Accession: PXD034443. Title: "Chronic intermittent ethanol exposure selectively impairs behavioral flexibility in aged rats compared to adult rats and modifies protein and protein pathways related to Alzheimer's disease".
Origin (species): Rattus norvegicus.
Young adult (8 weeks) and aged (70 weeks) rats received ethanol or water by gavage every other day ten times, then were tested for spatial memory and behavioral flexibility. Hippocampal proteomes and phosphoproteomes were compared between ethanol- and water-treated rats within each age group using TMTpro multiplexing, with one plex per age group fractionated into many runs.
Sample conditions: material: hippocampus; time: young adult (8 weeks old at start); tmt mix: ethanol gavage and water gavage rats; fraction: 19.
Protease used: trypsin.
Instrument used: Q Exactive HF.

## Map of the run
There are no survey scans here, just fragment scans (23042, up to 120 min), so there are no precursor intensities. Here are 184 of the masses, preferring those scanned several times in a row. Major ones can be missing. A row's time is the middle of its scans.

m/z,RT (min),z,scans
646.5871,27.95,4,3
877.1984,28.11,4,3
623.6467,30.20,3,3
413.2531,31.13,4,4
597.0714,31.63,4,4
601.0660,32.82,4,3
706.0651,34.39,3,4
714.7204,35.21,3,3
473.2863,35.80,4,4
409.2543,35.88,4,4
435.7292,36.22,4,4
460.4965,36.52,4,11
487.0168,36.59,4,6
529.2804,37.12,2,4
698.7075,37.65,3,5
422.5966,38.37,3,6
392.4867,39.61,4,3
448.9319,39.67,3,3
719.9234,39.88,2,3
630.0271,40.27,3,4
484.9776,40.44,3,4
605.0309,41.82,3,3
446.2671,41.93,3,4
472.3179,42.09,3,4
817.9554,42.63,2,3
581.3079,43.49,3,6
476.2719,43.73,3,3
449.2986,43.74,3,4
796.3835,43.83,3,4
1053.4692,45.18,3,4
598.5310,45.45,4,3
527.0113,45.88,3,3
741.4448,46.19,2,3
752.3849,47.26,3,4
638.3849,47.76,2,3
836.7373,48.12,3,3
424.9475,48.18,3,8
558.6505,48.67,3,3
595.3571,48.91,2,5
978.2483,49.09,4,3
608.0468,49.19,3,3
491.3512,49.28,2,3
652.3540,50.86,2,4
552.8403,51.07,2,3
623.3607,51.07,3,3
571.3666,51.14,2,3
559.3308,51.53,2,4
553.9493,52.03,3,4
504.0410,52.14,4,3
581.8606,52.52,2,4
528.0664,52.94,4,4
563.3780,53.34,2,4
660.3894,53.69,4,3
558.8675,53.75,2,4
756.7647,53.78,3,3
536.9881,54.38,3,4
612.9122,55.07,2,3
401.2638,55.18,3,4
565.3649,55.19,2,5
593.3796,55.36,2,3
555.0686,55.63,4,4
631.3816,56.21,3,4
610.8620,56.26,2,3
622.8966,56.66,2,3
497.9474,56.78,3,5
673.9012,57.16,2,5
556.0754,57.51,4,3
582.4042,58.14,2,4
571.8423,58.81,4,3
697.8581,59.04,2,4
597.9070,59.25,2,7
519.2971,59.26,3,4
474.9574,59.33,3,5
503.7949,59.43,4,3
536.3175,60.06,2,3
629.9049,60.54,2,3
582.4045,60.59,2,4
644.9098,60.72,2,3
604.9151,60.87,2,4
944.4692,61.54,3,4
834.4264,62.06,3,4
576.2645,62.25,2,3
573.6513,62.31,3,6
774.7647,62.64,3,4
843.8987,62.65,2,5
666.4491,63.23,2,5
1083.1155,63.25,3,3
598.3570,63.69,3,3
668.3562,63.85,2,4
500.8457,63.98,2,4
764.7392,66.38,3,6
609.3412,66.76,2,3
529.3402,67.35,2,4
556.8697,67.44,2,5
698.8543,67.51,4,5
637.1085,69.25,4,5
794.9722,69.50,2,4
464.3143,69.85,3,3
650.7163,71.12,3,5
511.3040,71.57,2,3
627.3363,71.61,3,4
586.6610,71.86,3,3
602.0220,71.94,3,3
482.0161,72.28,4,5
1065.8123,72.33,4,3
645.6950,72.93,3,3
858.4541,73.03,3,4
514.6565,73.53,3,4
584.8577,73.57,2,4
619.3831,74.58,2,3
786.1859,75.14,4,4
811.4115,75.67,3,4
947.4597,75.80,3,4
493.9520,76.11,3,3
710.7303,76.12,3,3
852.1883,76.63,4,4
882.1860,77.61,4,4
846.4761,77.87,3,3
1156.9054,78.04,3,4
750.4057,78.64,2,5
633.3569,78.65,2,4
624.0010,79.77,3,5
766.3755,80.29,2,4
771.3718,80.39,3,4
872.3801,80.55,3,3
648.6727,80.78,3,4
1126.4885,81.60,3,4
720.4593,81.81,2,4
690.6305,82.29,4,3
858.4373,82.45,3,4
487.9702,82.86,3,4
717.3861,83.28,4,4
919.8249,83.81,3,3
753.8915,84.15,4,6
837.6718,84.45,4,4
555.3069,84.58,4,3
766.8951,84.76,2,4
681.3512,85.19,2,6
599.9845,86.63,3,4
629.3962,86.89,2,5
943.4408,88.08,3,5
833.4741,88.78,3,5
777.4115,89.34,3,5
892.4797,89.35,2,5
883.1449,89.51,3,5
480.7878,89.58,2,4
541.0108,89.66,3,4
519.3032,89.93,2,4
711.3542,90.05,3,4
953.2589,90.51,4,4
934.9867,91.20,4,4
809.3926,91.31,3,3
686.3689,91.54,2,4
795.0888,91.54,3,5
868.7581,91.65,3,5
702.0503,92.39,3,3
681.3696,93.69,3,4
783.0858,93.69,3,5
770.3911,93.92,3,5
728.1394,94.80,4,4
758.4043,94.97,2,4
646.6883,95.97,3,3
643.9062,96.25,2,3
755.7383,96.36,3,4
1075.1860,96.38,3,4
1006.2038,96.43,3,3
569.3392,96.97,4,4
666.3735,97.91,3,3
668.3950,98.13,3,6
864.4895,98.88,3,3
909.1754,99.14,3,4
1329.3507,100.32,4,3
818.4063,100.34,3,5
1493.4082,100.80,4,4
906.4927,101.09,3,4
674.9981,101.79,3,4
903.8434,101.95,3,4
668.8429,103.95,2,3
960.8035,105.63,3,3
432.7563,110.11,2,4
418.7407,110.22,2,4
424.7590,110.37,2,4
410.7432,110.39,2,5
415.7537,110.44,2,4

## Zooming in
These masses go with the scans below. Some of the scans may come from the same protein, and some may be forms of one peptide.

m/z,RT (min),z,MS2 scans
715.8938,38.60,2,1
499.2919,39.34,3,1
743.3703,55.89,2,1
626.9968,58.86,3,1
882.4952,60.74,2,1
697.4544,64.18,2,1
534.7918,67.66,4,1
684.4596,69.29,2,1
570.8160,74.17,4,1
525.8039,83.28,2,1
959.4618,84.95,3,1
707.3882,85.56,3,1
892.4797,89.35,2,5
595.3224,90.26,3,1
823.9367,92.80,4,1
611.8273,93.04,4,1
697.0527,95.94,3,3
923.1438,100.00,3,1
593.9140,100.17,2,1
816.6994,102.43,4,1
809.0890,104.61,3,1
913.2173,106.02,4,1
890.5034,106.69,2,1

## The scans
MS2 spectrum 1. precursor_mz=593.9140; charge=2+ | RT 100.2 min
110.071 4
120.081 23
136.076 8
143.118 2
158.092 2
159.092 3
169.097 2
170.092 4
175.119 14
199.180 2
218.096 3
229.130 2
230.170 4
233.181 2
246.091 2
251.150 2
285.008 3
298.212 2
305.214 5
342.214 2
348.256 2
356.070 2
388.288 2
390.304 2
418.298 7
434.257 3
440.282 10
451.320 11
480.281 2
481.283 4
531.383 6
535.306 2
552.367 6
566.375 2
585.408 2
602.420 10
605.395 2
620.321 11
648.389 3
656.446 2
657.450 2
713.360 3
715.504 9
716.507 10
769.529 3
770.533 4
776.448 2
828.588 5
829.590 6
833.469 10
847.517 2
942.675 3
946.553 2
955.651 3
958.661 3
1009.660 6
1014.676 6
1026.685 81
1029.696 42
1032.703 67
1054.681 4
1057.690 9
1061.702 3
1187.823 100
What each peak is:
y1 +R	175.119
y5	585.408
y6 +A	656.446
y7 +L	769.529
b1 +[TMTpro]-L	418.298
b2 +L	531.383
b3 +A	602.420
b4 +L	715.504
b5 +L	828.588
y1-NH3	158.092
y2-NH3	229.130
y3-NH3	342.214
a1	390.304
whole tag	305.214
Assignment: [TMTpro]-LLALLLAR, possible, 45%; alternatively [TMTpro]-ILAILIAR, possible, 45%

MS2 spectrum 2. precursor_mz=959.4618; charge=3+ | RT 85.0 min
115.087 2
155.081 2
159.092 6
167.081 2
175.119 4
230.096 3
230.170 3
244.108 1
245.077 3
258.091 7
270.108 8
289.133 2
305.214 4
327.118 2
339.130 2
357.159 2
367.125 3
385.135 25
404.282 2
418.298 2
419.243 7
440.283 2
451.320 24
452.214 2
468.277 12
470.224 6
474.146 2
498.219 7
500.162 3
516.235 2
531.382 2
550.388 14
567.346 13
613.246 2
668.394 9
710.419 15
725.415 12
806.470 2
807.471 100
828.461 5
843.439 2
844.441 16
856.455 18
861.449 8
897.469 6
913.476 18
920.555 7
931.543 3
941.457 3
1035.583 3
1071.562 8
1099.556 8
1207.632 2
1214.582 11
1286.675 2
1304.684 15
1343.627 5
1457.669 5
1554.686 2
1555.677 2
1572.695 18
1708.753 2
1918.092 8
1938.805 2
What each peak is:
y1 +K[TMTpro]	451.320
y2 +V	550.388
y3 +C[Carbamidomethyl]	710.419
y4 +P	807.471
y5 +L	920.555
y6 +D	1035.583
y8 +GD	1207.632
y9 +P	1304.684
b1 +[TMTpro]-Y	468.277
b2 +V	567.346
b3 +T	668.394
b4 +G	725.415
b5 +M	856.455
b6 +G	913.476
b7 +W	1099.556
b8 +D	1214.582
b9 +E	1343.627
b10 +N	1457.669
b11 +D	1572.695
y9-H2O	1286.675
b11-H2O	1554.686
b11-NH3	1555.677
b13-H2O	1708.753
b15-H2O	1938.805
a1	440.283
a5	828.461
a7	1071.562
int PG	155.081
int PC[Carbamidomethyl]-CO	230.096
int GW	244.108
int DE	245.077
int PC[Carbamidomethyl]	258.091
int DPG	270.108
int PC[Carbamidomethyl]V	357.159
int DPGD	385.135
int DEND	474.146
int PGDDL	498.219
imm(W)	159.092
whole tag	305.214
Assignment: [TMTpro]-YVTGMGWDENDPGDDLPC[Carbamidomethyl]VK[TMTpro], confident, 99%

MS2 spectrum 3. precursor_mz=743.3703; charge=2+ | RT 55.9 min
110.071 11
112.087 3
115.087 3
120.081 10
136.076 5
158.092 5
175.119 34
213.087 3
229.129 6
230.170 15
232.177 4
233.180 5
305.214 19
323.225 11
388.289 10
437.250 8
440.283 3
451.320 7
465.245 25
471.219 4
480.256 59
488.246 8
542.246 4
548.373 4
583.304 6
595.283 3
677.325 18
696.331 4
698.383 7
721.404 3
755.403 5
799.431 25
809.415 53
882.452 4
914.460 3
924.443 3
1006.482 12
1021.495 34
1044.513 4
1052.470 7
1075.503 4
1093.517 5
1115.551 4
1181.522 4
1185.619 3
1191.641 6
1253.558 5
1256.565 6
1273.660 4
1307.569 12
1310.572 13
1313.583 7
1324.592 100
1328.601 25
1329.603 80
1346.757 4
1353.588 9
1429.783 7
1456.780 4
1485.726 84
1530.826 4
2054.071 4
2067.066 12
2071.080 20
What each peak is:
y1 +R	175.119
y4 +SFA	480.256
y5 +D	595.283
y6 +T	696.331
y7 +L	809.415
y8 +D	924.443
y9 +P	1021.495
b1 +[TMTpro]-C[Carbamidomethyl]	465.245
b3 +PD	677.325
b6 +LTD	1006.482
b7 +S	1093.517
y1-NH3	158.092
y2-NH3	229.129
b7-H2O	1075.503
a1	437.250
parent	1485.726
int PDLTD	542.246
imm(R-NH3)	112.087
imm(F)	120.081
whole tag	305.214
Assignment: [TMTpro]-C[Carbamidomethyl]PDLTDSFAR, confident, 99%

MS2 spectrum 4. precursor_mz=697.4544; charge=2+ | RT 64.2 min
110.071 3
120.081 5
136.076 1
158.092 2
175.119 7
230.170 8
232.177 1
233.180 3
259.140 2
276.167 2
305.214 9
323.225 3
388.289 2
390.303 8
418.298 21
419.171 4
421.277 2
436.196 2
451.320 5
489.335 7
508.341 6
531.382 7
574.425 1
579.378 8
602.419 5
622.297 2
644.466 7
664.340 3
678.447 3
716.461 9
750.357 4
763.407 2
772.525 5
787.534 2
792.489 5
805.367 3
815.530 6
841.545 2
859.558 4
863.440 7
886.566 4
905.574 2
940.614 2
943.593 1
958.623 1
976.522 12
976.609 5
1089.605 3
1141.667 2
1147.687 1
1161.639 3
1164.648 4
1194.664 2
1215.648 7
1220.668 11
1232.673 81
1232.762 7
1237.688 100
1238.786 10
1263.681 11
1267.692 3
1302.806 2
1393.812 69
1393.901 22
What each peak is:
y1 +K[TMTpro]	451.320
y2 +G	508.341
y3 +A	579.378
y4 +V	678.447
y5 +N	792.489
y6 +L	905.574
y7 +A	976.609
b1 +[TMTpro]-I	418.298
b2 +A	489.335
b3 +L	602.419
b4 +N	716.461
b5 +V	815.530
b6 +A	886.566
b7 +G	943.593
a1	390.303
a3	574.425
a5	787.534
parent	1393.901
whole tag	305.214
Assignment: [TMTpro]-IALNVAGK[TMTpro], confident, 99%
Probably co-isolated: [TMTpro]-LILQSVC[Carbamidomethyl]TR (2+, m/z 697.41): y1 175.119, y2 276.167, y3 436.196, b2 531.382, y5 622.297, b3 644.466, y6 750.357, b4 772.525, b5 859.558, y7 863.440, b6 958.623, y8 976.522

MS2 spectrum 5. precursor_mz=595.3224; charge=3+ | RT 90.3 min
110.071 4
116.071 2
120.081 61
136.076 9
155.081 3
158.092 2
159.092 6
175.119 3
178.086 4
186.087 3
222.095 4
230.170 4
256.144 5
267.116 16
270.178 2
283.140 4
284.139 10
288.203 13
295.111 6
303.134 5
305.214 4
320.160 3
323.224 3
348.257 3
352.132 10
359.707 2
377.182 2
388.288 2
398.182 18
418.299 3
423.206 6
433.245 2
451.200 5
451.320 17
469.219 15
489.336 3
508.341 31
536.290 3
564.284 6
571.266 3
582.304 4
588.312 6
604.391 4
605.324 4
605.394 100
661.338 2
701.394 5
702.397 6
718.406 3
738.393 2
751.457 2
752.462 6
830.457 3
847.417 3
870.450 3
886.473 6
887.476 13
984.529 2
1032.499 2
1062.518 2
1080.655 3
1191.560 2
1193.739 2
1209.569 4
What each peak is:
y1 +K[TMTpro]	451.320
y2 +G	508.341
y3 +P	605.394
y4 +F	752.462
b2 +MY	295.111
b3 +G	352.132
b4 +V	451.200
b5 +L	564.284
b6 +P	661.338
b7 +W	847.417
b9 +NA	1032.499
a2	267.116
a4	423.206
a5	536.290
int PG	155.081
int NA-CO	158.092
int NA	186.087
int PW-CO	256.144
int PW	284.139
int YGV	320.160
int PWN	398.182
int YGVL	433.245
int PWNA	469.219
imm(F)	120.081
imm(Y)	136.076
imm(W)	159.092
whole tag	305.214
Assignment: MYGVLPWNAFPGK[TMTpro], confident, 99%

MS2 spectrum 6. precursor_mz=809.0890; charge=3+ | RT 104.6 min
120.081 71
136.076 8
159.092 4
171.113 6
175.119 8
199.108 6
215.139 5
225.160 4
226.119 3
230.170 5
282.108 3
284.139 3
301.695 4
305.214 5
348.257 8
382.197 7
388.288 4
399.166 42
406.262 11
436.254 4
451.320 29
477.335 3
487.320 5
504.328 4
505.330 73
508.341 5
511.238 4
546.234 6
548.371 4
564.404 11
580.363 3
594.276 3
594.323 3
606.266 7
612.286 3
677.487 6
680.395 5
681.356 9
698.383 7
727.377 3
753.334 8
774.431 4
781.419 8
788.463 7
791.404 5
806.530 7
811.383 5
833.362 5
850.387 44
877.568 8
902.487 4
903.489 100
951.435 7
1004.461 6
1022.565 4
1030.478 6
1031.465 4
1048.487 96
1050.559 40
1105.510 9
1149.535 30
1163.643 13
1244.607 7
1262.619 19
What each peak is:
y1 +R	175.119
y5	606.266
y6 +F	753.334
y7 +P	850.387
y8 +T	951.435
y9 +P	1048.487
y10 +T	1149.535
y11 +L	1262.619
b1 +[TMTpro]-T	406.262
b2 +V	505.330
b4 +PW	788.463
b5 +D	903.489
b6 +F	1050.559
b7 +L	1163.643
y7-NH3	833.362
y9-H2O	1030.478
y9-NH3	1031.465
y11-H2O	1244.607
b2-H2O	487.320
a2	477.335
a6	1022.565
int TP-CO	171.113
int TP	199.108
int LT	215.139
int PW	284.139
int PWD	399.166
int PWDF	546.234
imm(F)	120.081
imm(W)	159.092
whole tag	305.214
Assignment: [TMTpro]-TVPWDFLLTPTPFGNMER, confident, 99%

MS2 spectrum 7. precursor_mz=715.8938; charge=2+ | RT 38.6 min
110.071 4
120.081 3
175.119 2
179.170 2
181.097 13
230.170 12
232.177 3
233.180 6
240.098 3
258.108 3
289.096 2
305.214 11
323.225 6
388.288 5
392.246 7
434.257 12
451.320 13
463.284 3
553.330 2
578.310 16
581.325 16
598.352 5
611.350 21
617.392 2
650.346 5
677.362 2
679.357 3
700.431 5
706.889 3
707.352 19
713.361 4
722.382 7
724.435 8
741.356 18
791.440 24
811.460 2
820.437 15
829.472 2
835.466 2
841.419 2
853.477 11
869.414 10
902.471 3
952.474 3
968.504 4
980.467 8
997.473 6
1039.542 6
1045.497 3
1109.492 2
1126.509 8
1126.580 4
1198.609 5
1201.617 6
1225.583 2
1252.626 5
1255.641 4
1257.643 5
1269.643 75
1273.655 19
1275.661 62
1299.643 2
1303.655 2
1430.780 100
What each peak is:
y1 +K[TMTpro]	451.320
y2 +C[Carbamidomethyl]	611.350
y3 +I	724.435
y4 +E	853.477
y5 +D	968.504
y6 +A	1039.542
b1 +[TMTpro]-S	392.246
b2 +A	463.284
b3 +D	578.310
b4 +E	707.352
b5 +I	820.437
b6 +C[Carbamidomethyl]	980.467
y4-H2O	835.466
a4	679.357
a6	952.474
parent-H2O++	706.889
parent	1430.780
whole tag	305.214
Assignment: [TMTpro]-SADEIC[Carbamidomethyl]K[TMTpro], confident, 99%

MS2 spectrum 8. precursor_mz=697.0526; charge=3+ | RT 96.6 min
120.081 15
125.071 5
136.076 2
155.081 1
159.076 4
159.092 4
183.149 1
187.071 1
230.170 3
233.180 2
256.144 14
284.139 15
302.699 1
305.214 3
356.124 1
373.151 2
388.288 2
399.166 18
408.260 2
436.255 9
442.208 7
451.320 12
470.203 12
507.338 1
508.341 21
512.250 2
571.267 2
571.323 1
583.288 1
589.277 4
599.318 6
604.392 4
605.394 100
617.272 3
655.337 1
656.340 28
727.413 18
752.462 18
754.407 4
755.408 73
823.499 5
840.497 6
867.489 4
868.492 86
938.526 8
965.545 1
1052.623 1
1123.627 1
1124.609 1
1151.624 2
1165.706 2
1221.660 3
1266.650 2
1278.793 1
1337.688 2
Against scan 5, this peptide measures about 305.19 Da heavier. Recurring here: that scan's y1, y2, y3 and y4. Shifted by that mass: scan 5's b9 to 1337.688.
What each peak is:
y1 +K[TMTpro]	451.320
y2 +G	508.341
y3 +P	605.394
y4 +F	752.462
y5 +A	823.499
y6 +N[Deamidated]	938.526
y7 +W	1124.609
y8 +P	1221.660
b1 +[TMTpro]-M	436.255
b2 +Y	599.318
b3 +G	656.340
b4 +V	755.408
b5 +L	868.492
b6 +P	965.545
b7 +W	1151.624
b8 +N[Deamidated]	1266.650
b9 +A	1337.688
a1	408.260
a2	571.323
a4	727.413
a5	840.497
a7	1123.627
int PG	155.081
int N[Deamidated]A-CO	159.076
int N[Deamidated]A	187.071
int PW-CO	256.144
int PW	284.139
int WN[Deamidated]A	373.151
int PWN[Deamidated]	399.166
int PWN[Deamidated]A	470.203
int LPWN[Deamidated]	512.250
int PWN[Deamidated]AF	617.272
imm(F)	120.081
imm(Y)	136.076
imm(W)	159.092
whole tag	305.214
Assignment: [TMTpro]-MYGVLPWN[Deamidated]AFPGK[TMTpro], confident, 99%

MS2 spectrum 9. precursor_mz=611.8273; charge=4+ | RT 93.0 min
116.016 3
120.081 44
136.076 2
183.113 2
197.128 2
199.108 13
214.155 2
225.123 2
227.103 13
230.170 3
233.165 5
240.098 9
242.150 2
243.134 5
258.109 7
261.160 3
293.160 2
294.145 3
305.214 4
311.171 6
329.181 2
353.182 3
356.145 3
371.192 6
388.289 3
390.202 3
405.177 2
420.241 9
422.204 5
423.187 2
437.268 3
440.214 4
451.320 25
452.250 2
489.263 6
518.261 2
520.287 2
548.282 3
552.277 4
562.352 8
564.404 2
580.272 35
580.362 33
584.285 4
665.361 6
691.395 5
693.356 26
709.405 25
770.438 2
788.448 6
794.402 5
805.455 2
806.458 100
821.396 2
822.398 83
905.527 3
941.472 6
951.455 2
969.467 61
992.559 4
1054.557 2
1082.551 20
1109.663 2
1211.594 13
What each peak is:
y1 +K[TMTpro]	451.320
y2 +E	580.362
y3 +E	709.405
y4 +P	806.458
y5 +V	905.527
y6 +S	992.559
b1 +[TMTpro]-D	420.241
b2 +C[Carbamidomethyl]	580.272
b3 +L	693.356
b4 +E	822.398
b5 +F	969.467
b6 +I	1082.551
b7 +E	1211.594
y2-H2O	562.352
y3-H2O	691.395
y4-H2O	788.448
b5-H2O	951.455
a2	552.277
a3	665.361
a4	794.402
a5	941.472
a6	1054.557
int VP	197.128
int PE-CO	199.108
int QL-CO	214.155
int LE-H2O	225.123
int PE	227.103
int FI-CO	233.165
int EQ-H2O	240.098
int QL	242.150
int LE	243.134
int EQ	258.109
int FI	261.160
int QLS-H2O	311.171
int QLS	329.181
int IEQ-H2O	353.182
int PEE	356.145
int IEQ	371.192
int LEF	390.202
int FIEQ	518.261
imm(F)	120.081
whole tag	305.214
Assignment: [TMTpro]-DC[Carbamidomethyl]LEFIEQLSVPEEK[TMTpro], confident, 99%

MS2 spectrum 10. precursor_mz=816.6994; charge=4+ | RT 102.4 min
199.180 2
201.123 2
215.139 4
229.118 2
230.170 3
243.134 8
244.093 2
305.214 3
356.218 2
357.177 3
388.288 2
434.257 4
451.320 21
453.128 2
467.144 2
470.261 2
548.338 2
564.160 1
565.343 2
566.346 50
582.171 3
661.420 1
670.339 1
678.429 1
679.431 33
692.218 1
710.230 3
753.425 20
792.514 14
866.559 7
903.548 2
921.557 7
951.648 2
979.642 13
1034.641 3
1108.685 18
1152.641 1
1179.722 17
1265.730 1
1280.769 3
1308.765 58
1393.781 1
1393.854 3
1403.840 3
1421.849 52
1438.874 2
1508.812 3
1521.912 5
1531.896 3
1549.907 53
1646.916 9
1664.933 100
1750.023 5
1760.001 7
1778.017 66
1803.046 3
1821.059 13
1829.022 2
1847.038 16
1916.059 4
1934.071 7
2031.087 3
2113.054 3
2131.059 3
What each peak is:
y1 +K[TMTpro]	451.320
y2 +D	566.346
y3 +L	679.431
y4 +L	792.514
y5 +E	921.557
y6 +L	1034.641
b1 +[TMTpro]-E	434.257
b2 +K[TMTpro]	866.559
b3 +I	979.642
b4 +E	1108.685
b5 +A	1179.722
b6 +E	1308.765
b7 +L	1421.849
b8 +Q	1549.907
b9 +D	1664.933
b10 +I	1778.017
b13 +C[Trioxidation]SD	2131.059
y2-H2O	548.338
y3-H2O	661.420
y5-H2O	903.548
b7-H2O	1403.840
b8-H2O	1531.896
b9-H2O	1646.916
b10-H2O	1760.001
b13-H2O	2113.054
a3	951.648
a6	1280.769
a7	1393.854
a8	1521.912
a10	1750.023
int DI-CO	201.123
int IE-CO	215.139
int DI	229.118
int IE	243.134
int QD	244.093
int LEL	356.218
int LQD	357.177
int C[Trioxidation]SDV	453.128
int DIC[Trioxidation]S	467.144
int LQDI	470.261
whole tag	305.214
Assignment: [TMTpro]-EK[TMTpro]IEAELQDIC[Trioxidation]SDVLELLDK[TMTpro], probable, 85%

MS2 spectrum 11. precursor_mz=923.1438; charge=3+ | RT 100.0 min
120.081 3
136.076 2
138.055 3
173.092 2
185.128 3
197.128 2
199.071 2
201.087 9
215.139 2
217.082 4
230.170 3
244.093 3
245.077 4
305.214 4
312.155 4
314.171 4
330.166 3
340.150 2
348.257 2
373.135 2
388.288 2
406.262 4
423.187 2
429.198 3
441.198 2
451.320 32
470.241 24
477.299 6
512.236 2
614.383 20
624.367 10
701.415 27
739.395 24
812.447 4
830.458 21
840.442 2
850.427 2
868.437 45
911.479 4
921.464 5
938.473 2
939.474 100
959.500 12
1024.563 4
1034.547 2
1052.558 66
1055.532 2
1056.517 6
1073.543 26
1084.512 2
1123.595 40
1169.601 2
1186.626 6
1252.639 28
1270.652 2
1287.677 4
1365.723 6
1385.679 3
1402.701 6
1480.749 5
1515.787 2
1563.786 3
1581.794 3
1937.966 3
What each peak is:
y1 +K[TMTpro]	451.320
y2 +Y	614.383
y3 +S	701.415
y4 +E	830.458
y5 +E	959.500
y6 +N	1073.543
y7 +L	1186.626
y8 +T	1287.677
y9 +D	1402.701
y10 +L	1515.787
b1 +[TMTpro]-T	406.262
b2 +A	477.299
b3 +F	624.367
b4 +D	739.395
b5 +E	868.437
b6 +A	939.474
b7 +I	1052.558
b8 +A	1123.595
b9 +E	1252.639
b10 +L	1365.723
b11 +D	1480.749
b12 +T	1581.794
b15 +LNE	1937.966
y4-H2O	812.447
y6-H2O	1055.532
y6-NH3	1056.517
y7-NH3	1169.601
y8-NH3	1270.652
y9-NH3	1385.679
b5-H2O	850.427
b6-H2O	921.464
b7-H2O	1034.547
b12-H2O	1563.786
a5	840.442
a6	911.479
a7	1024.563
int EA-CO	173.092
int AI	185.128
int TL-H2O	197.128
int DT-H2O	199.071
int EA	201.087
int TL	215.139
int DT	217.082
int NE	244.093
int DE	245.077
int LDT-H2O	312.155
int EAI	314.171
int LDT	330.166
int NEE	373.135
int DEAI	429.198
imm(F)	120.081
imm(Y)	136.076
whole tag	305.214
Assignment: [TMTpro]-TAFDEAIAELDTLNEESYK[TMTpro], confident, 99%

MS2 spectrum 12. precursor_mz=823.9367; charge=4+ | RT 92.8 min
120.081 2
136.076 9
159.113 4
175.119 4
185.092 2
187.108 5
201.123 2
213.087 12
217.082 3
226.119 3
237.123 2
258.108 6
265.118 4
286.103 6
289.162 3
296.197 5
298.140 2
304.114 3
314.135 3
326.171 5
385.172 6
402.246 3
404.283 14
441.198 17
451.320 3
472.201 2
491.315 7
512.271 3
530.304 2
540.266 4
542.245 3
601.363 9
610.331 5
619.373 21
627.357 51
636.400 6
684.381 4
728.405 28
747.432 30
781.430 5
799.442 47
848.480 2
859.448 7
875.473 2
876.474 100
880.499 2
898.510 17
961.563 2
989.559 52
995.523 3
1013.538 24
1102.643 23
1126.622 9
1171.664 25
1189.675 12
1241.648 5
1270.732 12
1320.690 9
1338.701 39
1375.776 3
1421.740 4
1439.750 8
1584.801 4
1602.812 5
What each peak is:
y1 +R	175.119
y2 +N	289.162
y3 +I	402.246
y4 +Q	530.304
y5 +P	627.357
y6 +T	728.405
y7 +A	799.442
y8 +V	898.510
y9 +D	1013.538
y10 +I	1126.622
y11 +D	1241.648
y12 +P	1338.701
y13 +T	1439.750
y14 +Y	1602.812
b1 +[TMTpro]-V	404.283
b2 +S	491.315
b3 +Q	619.373
b4 +Q	747.432
b5 +E	876.474
b6 +L	989.559
b7 +L	1102.643
b8 +S	1189.675
b10 +VS	1375.776
y5-NH3	610.331
y7-H2O	781.430
y8-H2O	880.499
y9-H2O	995.523
y12-H2O	1320.690
y13-H2O	1421.740
y14-H2O	1584.801
b3-H2O	601.363
b5-NH3	859.448
b8-H2O	1171.664
b9-H2O	1270.732
a5	848.480
a6	961.563
int SV-CO	159.113
int PD-CO	185.092
int SV	187.108
int LS	201.123
int PD	213.087
int SE	217.082
int PQ	226.119
int YT-CO	237.123
int QE	258.108
int YT	265.118
int SES-H2O	286.103
int SES	304.114
int TPD	314.135
int PDI	326.171
int PDID	441.198
int PDIDV	540.266
imm(Y)	136.076
Assignment: [TMTpro]-VSQQELLSVSESVYTPDIDVATPQINR, confident, 99%

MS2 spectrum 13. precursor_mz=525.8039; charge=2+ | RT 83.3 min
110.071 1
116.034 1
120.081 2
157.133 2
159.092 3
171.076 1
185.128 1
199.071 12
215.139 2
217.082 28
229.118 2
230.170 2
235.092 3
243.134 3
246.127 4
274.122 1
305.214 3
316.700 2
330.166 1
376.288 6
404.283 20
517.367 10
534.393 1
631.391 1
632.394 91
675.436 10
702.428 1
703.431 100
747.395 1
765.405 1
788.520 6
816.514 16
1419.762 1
What each peak is:
y2 +ES	235.092
b1 +[TMTpro]-V	404.283
b2 +L	517.367
b3 +D	632.394
b4 +A	703.431
b5 +L	816.514
y2-H2O	217.082
y3-H2O	330.166
a1	376.288
a4	675.436
a5	788.520
int AL-CO	157.133
int AL	185.128
int LE-CO	215.139
int LD	229.118
int LE	243.134
whole tag	305.214
Assignment: [TMTpro]-VLDALES, confident, 98%

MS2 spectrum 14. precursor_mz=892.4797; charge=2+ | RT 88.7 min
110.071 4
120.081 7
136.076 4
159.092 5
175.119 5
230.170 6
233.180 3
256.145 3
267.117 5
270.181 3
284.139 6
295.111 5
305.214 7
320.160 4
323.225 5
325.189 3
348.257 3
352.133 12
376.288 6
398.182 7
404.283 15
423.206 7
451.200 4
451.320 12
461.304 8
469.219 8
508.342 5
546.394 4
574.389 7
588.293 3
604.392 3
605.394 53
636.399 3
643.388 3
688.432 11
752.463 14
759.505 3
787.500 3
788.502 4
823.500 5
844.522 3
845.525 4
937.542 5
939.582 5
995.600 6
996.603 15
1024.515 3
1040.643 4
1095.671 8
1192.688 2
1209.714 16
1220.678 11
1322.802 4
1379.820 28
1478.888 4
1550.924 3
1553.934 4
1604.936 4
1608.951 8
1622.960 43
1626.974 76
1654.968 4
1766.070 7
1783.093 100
The same neutral mass as scan 5, in a different charge state, but 2 min earlier. Recurring here: scan 5's b2, b3, b4, y1, y2, y3 and y4.
What each peak is:
y1 +K[TMTpro]	451.320
y2 +G	508.342
y3 +P	605.394
y4 +F	752.463
y5 +A	823.500
y6 +N	937.542
y8 +PW	1220.678
b2 +MY	295.111
b3 +G	352.133
b4 +V	451.200
a2	267.117
a4	423.206
int GVL	270.181
int YGV	320.160
int PWN	398.182
int PWNA	469.219
imm(F)	120.081
imm(Y)	136.076
imm(W)	159.092
whole tag	305.214
Assignment: MYGVLPWNAFPGK[TMTpro], confident, 99%

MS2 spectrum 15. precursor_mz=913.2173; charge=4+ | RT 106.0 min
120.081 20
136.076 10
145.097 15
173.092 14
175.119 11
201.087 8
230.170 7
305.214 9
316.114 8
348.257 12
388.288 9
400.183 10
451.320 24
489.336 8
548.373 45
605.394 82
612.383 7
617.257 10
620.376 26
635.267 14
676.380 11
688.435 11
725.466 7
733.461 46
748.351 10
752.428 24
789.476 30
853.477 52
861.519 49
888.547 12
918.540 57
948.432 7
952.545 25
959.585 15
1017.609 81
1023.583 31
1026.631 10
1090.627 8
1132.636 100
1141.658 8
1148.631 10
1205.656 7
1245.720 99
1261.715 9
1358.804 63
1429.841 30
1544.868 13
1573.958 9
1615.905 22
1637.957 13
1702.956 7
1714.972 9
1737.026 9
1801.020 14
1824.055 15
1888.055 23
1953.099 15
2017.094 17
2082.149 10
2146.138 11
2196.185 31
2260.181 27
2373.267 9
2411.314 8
What each peak is:
y1 +R	175.119
y5	676.380
y9	1090.627
y10 +D	1205.656
y11 +K[TMTpro]	1637.957
y12 +Y	1801.020
y13 +S	1888.055
y14 +E	2017.094
y15 +E	2146.138
y16 +N	2260.181
y17 +L	2373.267
b2 +TA	173.092
b6	635.267
b7 +I	748.351
b9 +AE	948.432
y5-CH4SO	612.383
y6-CH4SO	725.466
y9-CH4SO	1026.631
y10-CH4SO	1141.658
y11-CH4SO	1573.958
y12-CH4SO	1737.026
y13-CH4SO	1824.055
y14-CH4SO	1953.099
y15-CH4SO	2082.149
y16-CH4SO	2196.185
b6-H2O	617.257
a2	145.097
imm(F)	120.081
imm(Y)	136.076
whole tag	305.214
Assignment: TAFDEAIAELDTLNEESYK[TMTpro]DSTLIM[Oxidation]QLLR, confident, 99%

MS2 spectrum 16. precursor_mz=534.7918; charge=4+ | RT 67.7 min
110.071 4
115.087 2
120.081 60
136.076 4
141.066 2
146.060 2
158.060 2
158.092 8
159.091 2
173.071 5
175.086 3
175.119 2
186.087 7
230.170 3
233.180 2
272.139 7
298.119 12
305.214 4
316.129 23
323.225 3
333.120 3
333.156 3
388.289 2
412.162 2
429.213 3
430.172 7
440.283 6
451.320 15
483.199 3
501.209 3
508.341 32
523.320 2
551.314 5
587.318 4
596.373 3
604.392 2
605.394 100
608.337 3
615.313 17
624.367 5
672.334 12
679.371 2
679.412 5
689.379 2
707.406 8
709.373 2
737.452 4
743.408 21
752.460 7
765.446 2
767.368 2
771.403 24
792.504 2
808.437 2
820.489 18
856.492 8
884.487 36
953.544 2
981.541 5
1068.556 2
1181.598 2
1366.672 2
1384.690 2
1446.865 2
Against scan 5, this peptide measures about 352.19 Da heavier. Shared peaks include that scan's y1, y2, y3 and y4. Moved by the same mass: that scan's b9 to 1384.690.
What each peak is:
y1 +K[TMTpro]	451.320
y2 +G	508.341
y3 +P	605.394
y4 +F	752.460
b2 +[TMTpro]-M[Oxidation]Y	615.313
b3 +G	672.334
b4 +V	771.403
b5 +L	884.487
b6 +P	981.541
b9 +W[Dioxidation]NA	1384.690
b2-CH4SO	551.314
b3-CH4SO	608.337
b4-CH4SO	707.406
b5-CH4SO	820.489
b7-H2O	1181.598
b9-H2O	1366.672
a2	587.318
a4	743.408
a5	856.492
a6	953.544
int NA-CO	158.092
int NA	186.087
int PW[Dioxidation]	316.129
int W[Dioxidation]N	333.120
int NAF	333.156
int LPW[Dioxidation]	429.213
int PW[Dioxidation]N	430.172
int PW[Dioxidation]NA	501.209
imm(F)	120.081
imm(Y)	136.076
imm(W)	159.091
whole tag	305.214
Assignment: [TMTpro]-M[Oxidation]YGVLPW[Dioxidation]NAFPGK[TMTpro], probable, 90%

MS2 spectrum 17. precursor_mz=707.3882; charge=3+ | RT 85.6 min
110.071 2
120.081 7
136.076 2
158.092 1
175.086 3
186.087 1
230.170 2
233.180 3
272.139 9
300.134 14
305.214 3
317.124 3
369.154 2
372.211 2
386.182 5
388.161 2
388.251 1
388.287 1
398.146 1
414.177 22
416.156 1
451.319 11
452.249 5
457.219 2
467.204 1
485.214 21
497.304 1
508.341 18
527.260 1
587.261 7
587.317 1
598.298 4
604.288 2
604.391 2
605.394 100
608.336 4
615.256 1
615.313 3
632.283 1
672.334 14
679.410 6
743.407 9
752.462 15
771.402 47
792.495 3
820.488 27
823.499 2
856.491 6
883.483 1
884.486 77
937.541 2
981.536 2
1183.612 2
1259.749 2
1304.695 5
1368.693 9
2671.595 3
Against scan 16, this peptide measures about 16.00 Da lighter. Recurring here: scan 16's b3, b4, b5, b6, y1, y2, y3 and y4. Moved by the same mass: scan 16's b9 to 1368.693.
What each peak is:
y1 +K[TMTpro]	451.319
y2 +G	508.341
y3 +P	605.394
y4 +F	752.462
y5 +A	823.499
y6 +N	937.541
b1 +[TMTpro]-M[Oxidation]	452.249
b2 +Y	615.313
b3 +G	672.334
b4 +V	771.402
b5 +L	884.486
b6 +P	981.536
b7 +W[Oxidation]	1183.612
b9 +NA	1368.693
b3-CH4SO	608.336
b5-CH4SO	820.488
b9-CH4SO	1304.695
a2	587.317
a4	743.407
a5	856.491
int NA-CO	158.092
int NA	186.087
int PW[Oxidation]-CO	272.139
int PW[Oxidation]	300.134
int W[Oxidation]N	317.124
int W[Oxidation]NA	388.161
int PW[Oxidation]N	414.177
int PW[Oxidation]NA	485.214
int LPW[Oxidation]N	527.260
int PW[Oxidation]NAF	632.283
imm(F)	120.081
imm(Y)	136.076
whole tag	305.214
Assignment: [TMTpro]-M[Oxidation]YGVLPW[Oxidation]NAFPGK[TMTpro], probable, 85%

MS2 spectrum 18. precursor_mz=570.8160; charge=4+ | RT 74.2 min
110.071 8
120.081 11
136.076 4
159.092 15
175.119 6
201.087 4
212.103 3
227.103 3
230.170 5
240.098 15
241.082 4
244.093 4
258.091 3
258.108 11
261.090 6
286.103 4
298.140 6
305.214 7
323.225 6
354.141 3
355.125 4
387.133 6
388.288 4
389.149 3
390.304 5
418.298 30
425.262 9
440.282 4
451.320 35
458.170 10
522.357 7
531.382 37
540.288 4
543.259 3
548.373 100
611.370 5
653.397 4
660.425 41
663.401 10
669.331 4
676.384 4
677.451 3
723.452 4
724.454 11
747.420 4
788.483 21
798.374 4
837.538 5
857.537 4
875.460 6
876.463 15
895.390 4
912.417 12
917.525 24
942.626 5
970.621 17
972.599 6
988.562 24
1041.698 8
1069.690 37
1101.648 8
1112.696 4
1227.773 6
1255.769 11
What each peak is:
y1 +K[TMTpro]	451.320
y2 +P	548.373
y3 +D	663.401
b1 +[TMTpro]-L	418.298
b2 +L	531.382
b3 +E	660.425
b4 +Q	788.483
b5 +E	917.525
b6 +A	988.562
b7 +L	1101.648
a1	390.304
int EA	201.087
int EQ-H2O	240.098
int QD	244.093
int EQ	258.108
int ME	261.090
int MEQ	389.149
whole tag	305.214
Assignment: [TMTpro]-LLEQEALMEQQDPK[TMTpro], confident, 99%

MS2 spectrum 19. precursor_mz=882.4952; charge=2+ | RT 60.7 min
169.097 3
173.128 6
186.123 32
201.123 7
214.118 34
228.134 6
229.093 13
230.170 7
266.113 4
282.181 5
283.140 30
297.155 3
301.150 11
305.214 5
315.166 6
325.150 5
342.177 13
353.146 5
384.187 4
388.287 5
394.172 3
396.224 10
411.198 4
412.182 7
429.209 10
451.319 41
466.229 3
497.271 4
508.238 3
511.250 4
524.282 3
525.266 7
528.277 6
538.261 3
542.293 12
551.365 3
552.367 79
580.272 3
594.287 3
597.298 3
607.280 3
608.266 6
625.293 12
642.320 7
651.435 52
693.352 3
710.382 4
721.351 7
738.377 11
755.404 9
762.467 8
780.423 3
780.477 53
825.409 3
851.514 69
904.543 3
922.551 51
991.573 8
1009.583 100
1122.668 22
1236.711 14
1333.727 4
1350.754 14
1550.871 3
What each peak is:
y1 +K[TMTpro]	451.319
y2 +T	552.367
y3 +V	651.435
y4 +E	780.477
y5 +A	851.514
y6 +A	922.551
y7 +S	1009.583
y8 +L	1122.668
y9 +N	1236.711
y10 +N	1350.754
y12 +SL	1550.871
b2 +NV	214.118
b3 +S	301.150
b5 +LN	528.277
b6 +N	642.320
b7 +L	755.404
y4-H2O	762.467
y6-H2O	904.543
y7-H2O	991.573
y10-NH3	1333.727
b3-H2O	283.140
b4-H2O	396.224
b5-NH3	511.250
b6-NH3	625.293
b7-NH3	738.377
b8-NH3	825.409
a2	186.123
int SL-CO	173.128
int SL	201.123
int LN	228.134
int NN	229.093
int SLN-H2O	297.155
int SLN	315.166
int LNN	342.177
int SLNN	429.209
whole tag	305.214
Assignment: NVSLNNLSAAEVTK[TMTpro], confident, 99%

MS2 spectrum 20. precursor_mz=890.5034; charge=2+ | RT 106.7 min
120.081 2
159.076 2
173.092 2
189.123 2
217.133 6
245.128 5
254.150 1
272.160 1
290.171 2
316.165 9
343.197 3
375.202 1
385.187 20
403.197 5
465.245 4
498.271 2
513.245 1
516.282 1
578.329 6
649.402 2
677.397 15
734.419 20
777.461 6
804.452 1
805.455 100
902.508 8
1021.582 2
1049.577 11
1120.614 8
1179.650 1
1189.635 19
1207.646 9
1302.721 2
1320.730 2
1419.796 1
What each peak is:
y2 +GL	189.123
y3 +T	290.171
b1 +[TMTpro]-C[Carbamidomethyl]	465.245
b2 +L	578.329
b3 +V	677.397
b4 +G	734.419
b5 +A	805.455
b6 +P	902.508
b7 +F	1049.577
b8 +A	1120.614
b9 +S	1207.646
b10 +L	1320.730
b11 +V	1419.796
y3-H2O	272.160
y4-H2O	343.197
b9-H2O	1189.635
b10-H2O	1302.721
a3	649.402
a5	777.461
a7	1021.582
a9	1179.650
int AS	159.076
int AT	173.092
int PF-CO	217.133
int PF	245.128
int APF	316.165
int PFAS	403.197
int PFASL	516.282
imm(F)	120.081
Assignment: [TMTpro]-C[Carbamidomethyl]LVGAPFASLVATGL, confident, 99%

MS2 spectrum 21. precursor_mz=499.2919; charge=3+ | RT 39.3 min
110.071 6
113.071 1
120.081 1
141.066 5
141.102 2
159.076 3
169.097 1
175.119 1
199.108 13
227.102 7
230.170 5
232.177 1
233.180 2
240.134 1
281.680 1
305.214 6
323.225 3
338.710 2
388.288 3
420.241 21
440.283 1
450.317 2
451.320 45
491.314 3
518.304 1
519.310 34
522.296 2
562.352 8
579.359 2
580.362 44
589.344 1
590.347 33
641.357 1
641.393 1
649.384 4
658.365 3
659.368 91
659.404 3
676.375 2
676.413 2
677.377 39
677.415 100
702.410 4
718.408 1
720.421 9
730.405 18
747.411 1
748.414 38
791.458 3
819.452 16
What each peak is:
y1 +K[TMTpro]	451.320
y2 +E	580.362
y3 +P	677.415
b1 +[TMTpro]-D	420.241
b2 +V	519.310
b3 +A	590.347
b4 +S	677.377
b5 +A	748.414
b6 +A	819.452
y2-H2O++	281.680
y3-H2O	659.404
b4-H2O	659.368
b5-H2O	730.405
a2	491.314
a3	562.352
a4	649.384
a5	720.421
a6	791.458
int AS-H2O	141.066
int AP-CO	141.102
int AS	159.076
int AP	169.097
int PE-CO	199.108
int PE	227.102
int AAP	240.134
whole tag	305.214
Assignment: [TMTpro]-DVASAAPEK[TMTpro], confident, 99%

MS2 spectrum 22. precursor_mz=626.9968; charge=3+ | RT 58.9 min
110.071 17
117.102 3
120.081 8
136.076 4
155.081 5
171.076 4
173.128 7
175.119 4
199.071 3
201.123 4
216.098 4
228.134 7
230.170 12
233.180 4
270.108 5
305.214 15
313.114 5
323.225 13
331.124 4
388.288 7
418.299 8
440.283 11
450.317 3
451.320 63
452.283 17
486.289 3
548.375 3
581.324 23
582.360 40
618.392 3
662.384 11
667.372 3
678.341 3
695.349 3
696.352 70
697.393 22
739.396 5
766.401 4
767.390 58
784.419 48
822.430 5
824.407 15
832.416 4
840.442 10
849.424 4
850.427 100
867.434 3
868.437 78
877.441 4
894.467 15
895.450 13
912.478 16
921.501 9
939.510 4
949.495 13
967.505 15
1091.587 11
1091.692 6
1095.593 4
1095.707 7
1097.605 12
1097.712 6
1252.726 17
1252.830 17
What each peak is:
y1 +K[TMTpro]	451.320
y2 +M	582.360
y3 +D	697.393
y4 +S	784.419
y5 +Q	912.478
b1 +[TMTpro]-F	452.283
b2 +E	581.324
b3 +D	696.352
b4 +A	767.390
b5 +T	868.437
b6 +V	967.505
y5-H2O	894.467
y5-NH3	895.450
b3-H2O	678.341
b5-H2O	850.427
b6-H2O	949.495
a4	739.396
a5	840.442
a6	939.510
int TV-CO	173.128
int TV	201.123
int QS	216.098
int VQ	228.134
int QSD-H2O	313.114
int QSD	331.124
imm(F)	120.081
whole tag	305.214
Assignment: [TMTpro]-FEDATVQSDMK[TMTpro], confident, 99%

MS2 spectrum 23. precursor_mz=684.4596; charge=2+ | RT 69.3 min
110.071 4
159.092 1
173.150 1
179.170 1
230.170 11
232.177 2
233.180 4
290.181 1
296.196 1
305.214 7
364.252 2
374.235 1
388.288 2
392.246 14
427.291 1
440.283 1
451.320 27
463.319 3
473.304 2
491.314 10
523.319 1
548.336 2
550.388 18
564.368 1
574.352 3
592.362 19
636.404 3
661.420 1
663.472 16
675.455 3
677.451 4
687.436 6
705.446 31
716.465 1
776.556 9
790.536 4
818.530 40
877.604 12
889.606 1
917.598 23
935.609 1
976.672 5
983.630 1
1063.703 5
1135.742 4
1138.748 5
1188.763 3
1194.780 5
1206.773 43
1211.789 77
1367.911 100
What each peak is:
y1 +K[TMTpro]	451.320
y2 +V	550.388
y3 +L	663.472
y4 +L	776.556
y5 +T	877.604
y6 +V	976.672
b1 +[TMTpro]-S	392.246
b2 +V	491.314
b3 +T	592.362
b4 +L	705.446
b5 +L	818.530
b6 +V	917.598
b2-H2O	473.304
b3-H2O	574.352
b4-H2O	687.436
a1	364.252
a2	463.319
a3	564.368
a4	677.451
a5	790.536
a6	889.606
parent-H2O++	675.455
parent	1367.911
int VTLL	427.291
whole tag	305.214
Assignment: [TMTpro]-SVTLLVK[TMTpro], confident, 99%

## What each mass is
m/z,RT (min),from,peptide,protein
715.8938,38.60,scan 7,[TMTpro]-SADEIC[Carbamidomethyl]K[TMTpro],Fmnl2
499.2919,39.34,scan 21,[TMTpro]-DVASAAPEK[TMTpro],Poldip2
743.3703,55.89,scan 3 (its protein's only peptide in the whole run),[TMTpro]-C[Carbamidomethyl]PDLTDSFAR,Fibcd1 (rests on one peptide)
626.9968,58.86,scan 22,[TMTpro]-FEDATVQSDMK[TMTpro],Hspa2
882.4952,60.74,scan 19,NVSLNNLSAAEVTK[TMTpro],Ndufa2
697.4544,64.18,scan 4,[TMTpro]-IALNVAGK[TMTpro],Tbc1d23
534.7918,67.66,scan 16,[TMTpro]-M[Oxidation]YGVLPW[Dioxidation]NAFPGK[TMTpro],Plp1
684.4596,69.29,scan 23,[TMTpro]-SVTLLVK[TMTpro],Cct6a
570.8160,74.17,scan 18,[TMTpro]-LLEQEALMEQQDPK[TMTpro],Fmnl2
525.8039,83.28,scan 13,[TMTpro]-VLDALES,Tbc1d23
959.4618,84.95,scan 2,[TMTpro]-YVTGMGWDENDPGDDLPC[Carbamidomethyl]VK[TMTpro],Tmem132b
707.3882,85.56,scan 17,[TMTpro]-M[Oxidation]YGVLPW[Oxidation]NAFPGK[TMTpro],Plp1
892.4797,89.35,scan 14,MYGVLPWNAFPGK[TMTpro],Plp1
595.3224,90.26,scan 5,MYGVLPWNAFPGK[TMTpro],Plp1
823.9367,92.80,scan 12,[TMTpro]-VSQQELLSVSESVYTPDIDVATPQINR,Appl2
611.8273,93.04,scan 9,[TMTpro]-DC[Carbamidomethyl]LEFIEQLSVPEEK[TMTpro],Tbc1d23
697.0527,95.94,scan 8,[TMTpro]-MYGVLPWN[Deamidated]AFPGK[TMTpro],Plp1
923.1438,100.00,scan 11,[TMTpro]-TAFDEAIAELDTLNEESYK[TMTpro],Ywhab
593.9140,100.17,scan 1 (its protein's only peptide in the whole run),[TMTpro]-LLALLLAR (I or L uncertain),Akap17a (rests on one peptide)
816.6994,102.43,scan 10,[TMTpro]-EK[TMTpro]IEAELQDIC[Trioxidation]SDVLELLDK[TMTpro],Ywhab
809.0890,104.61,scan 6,[TMTpro]-TVPWDFLLTPTPFGNMER,Tmem132b
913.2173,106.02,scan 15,TAFDEAIAELDTLNEESYK[TMTpro]DSTLIM[Oxidation]QLLR,Ywhab
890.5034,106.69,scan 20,[TMTpro]-C[Carbamidomethyl]LVGAPFASLVATGL,Plp1

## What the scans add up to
- Scans 2 and 6: 2 peptides of Transmembrane protein 132B (Tmem132b, A0A0G2K3D9). These scans cover residues 99-116 and 144-163 of its 1078 residues.
- Scans 4, 9 and 13: 3 peptides of TBC1 domain family member 23 (Tbc1d23, D4AAH9). These scans cover residues 56-63, 85-99 and 693-699 of its 699 residues.
- Scans 5, 8, 14, 16, 17 and 20: 2 peptides of Myelin proteolipid protein (Plp1, P60203). These scans cover residues 10-24 and 206-218 of its 277 residues.
- Scans 7 and 18: 2 peptides of Formin-like 2 (Fmnl2, A0ABK0LBX3). These scans cover residues 718-724 and 1008-1021 of its 1098 residues.
- Scans 10, 11 and 15: 3 peptides of 14-3-3 protein beta/alpha (Ywhab, P35213). These scans cover residues 86-105 and 196-224 of its 246 residues.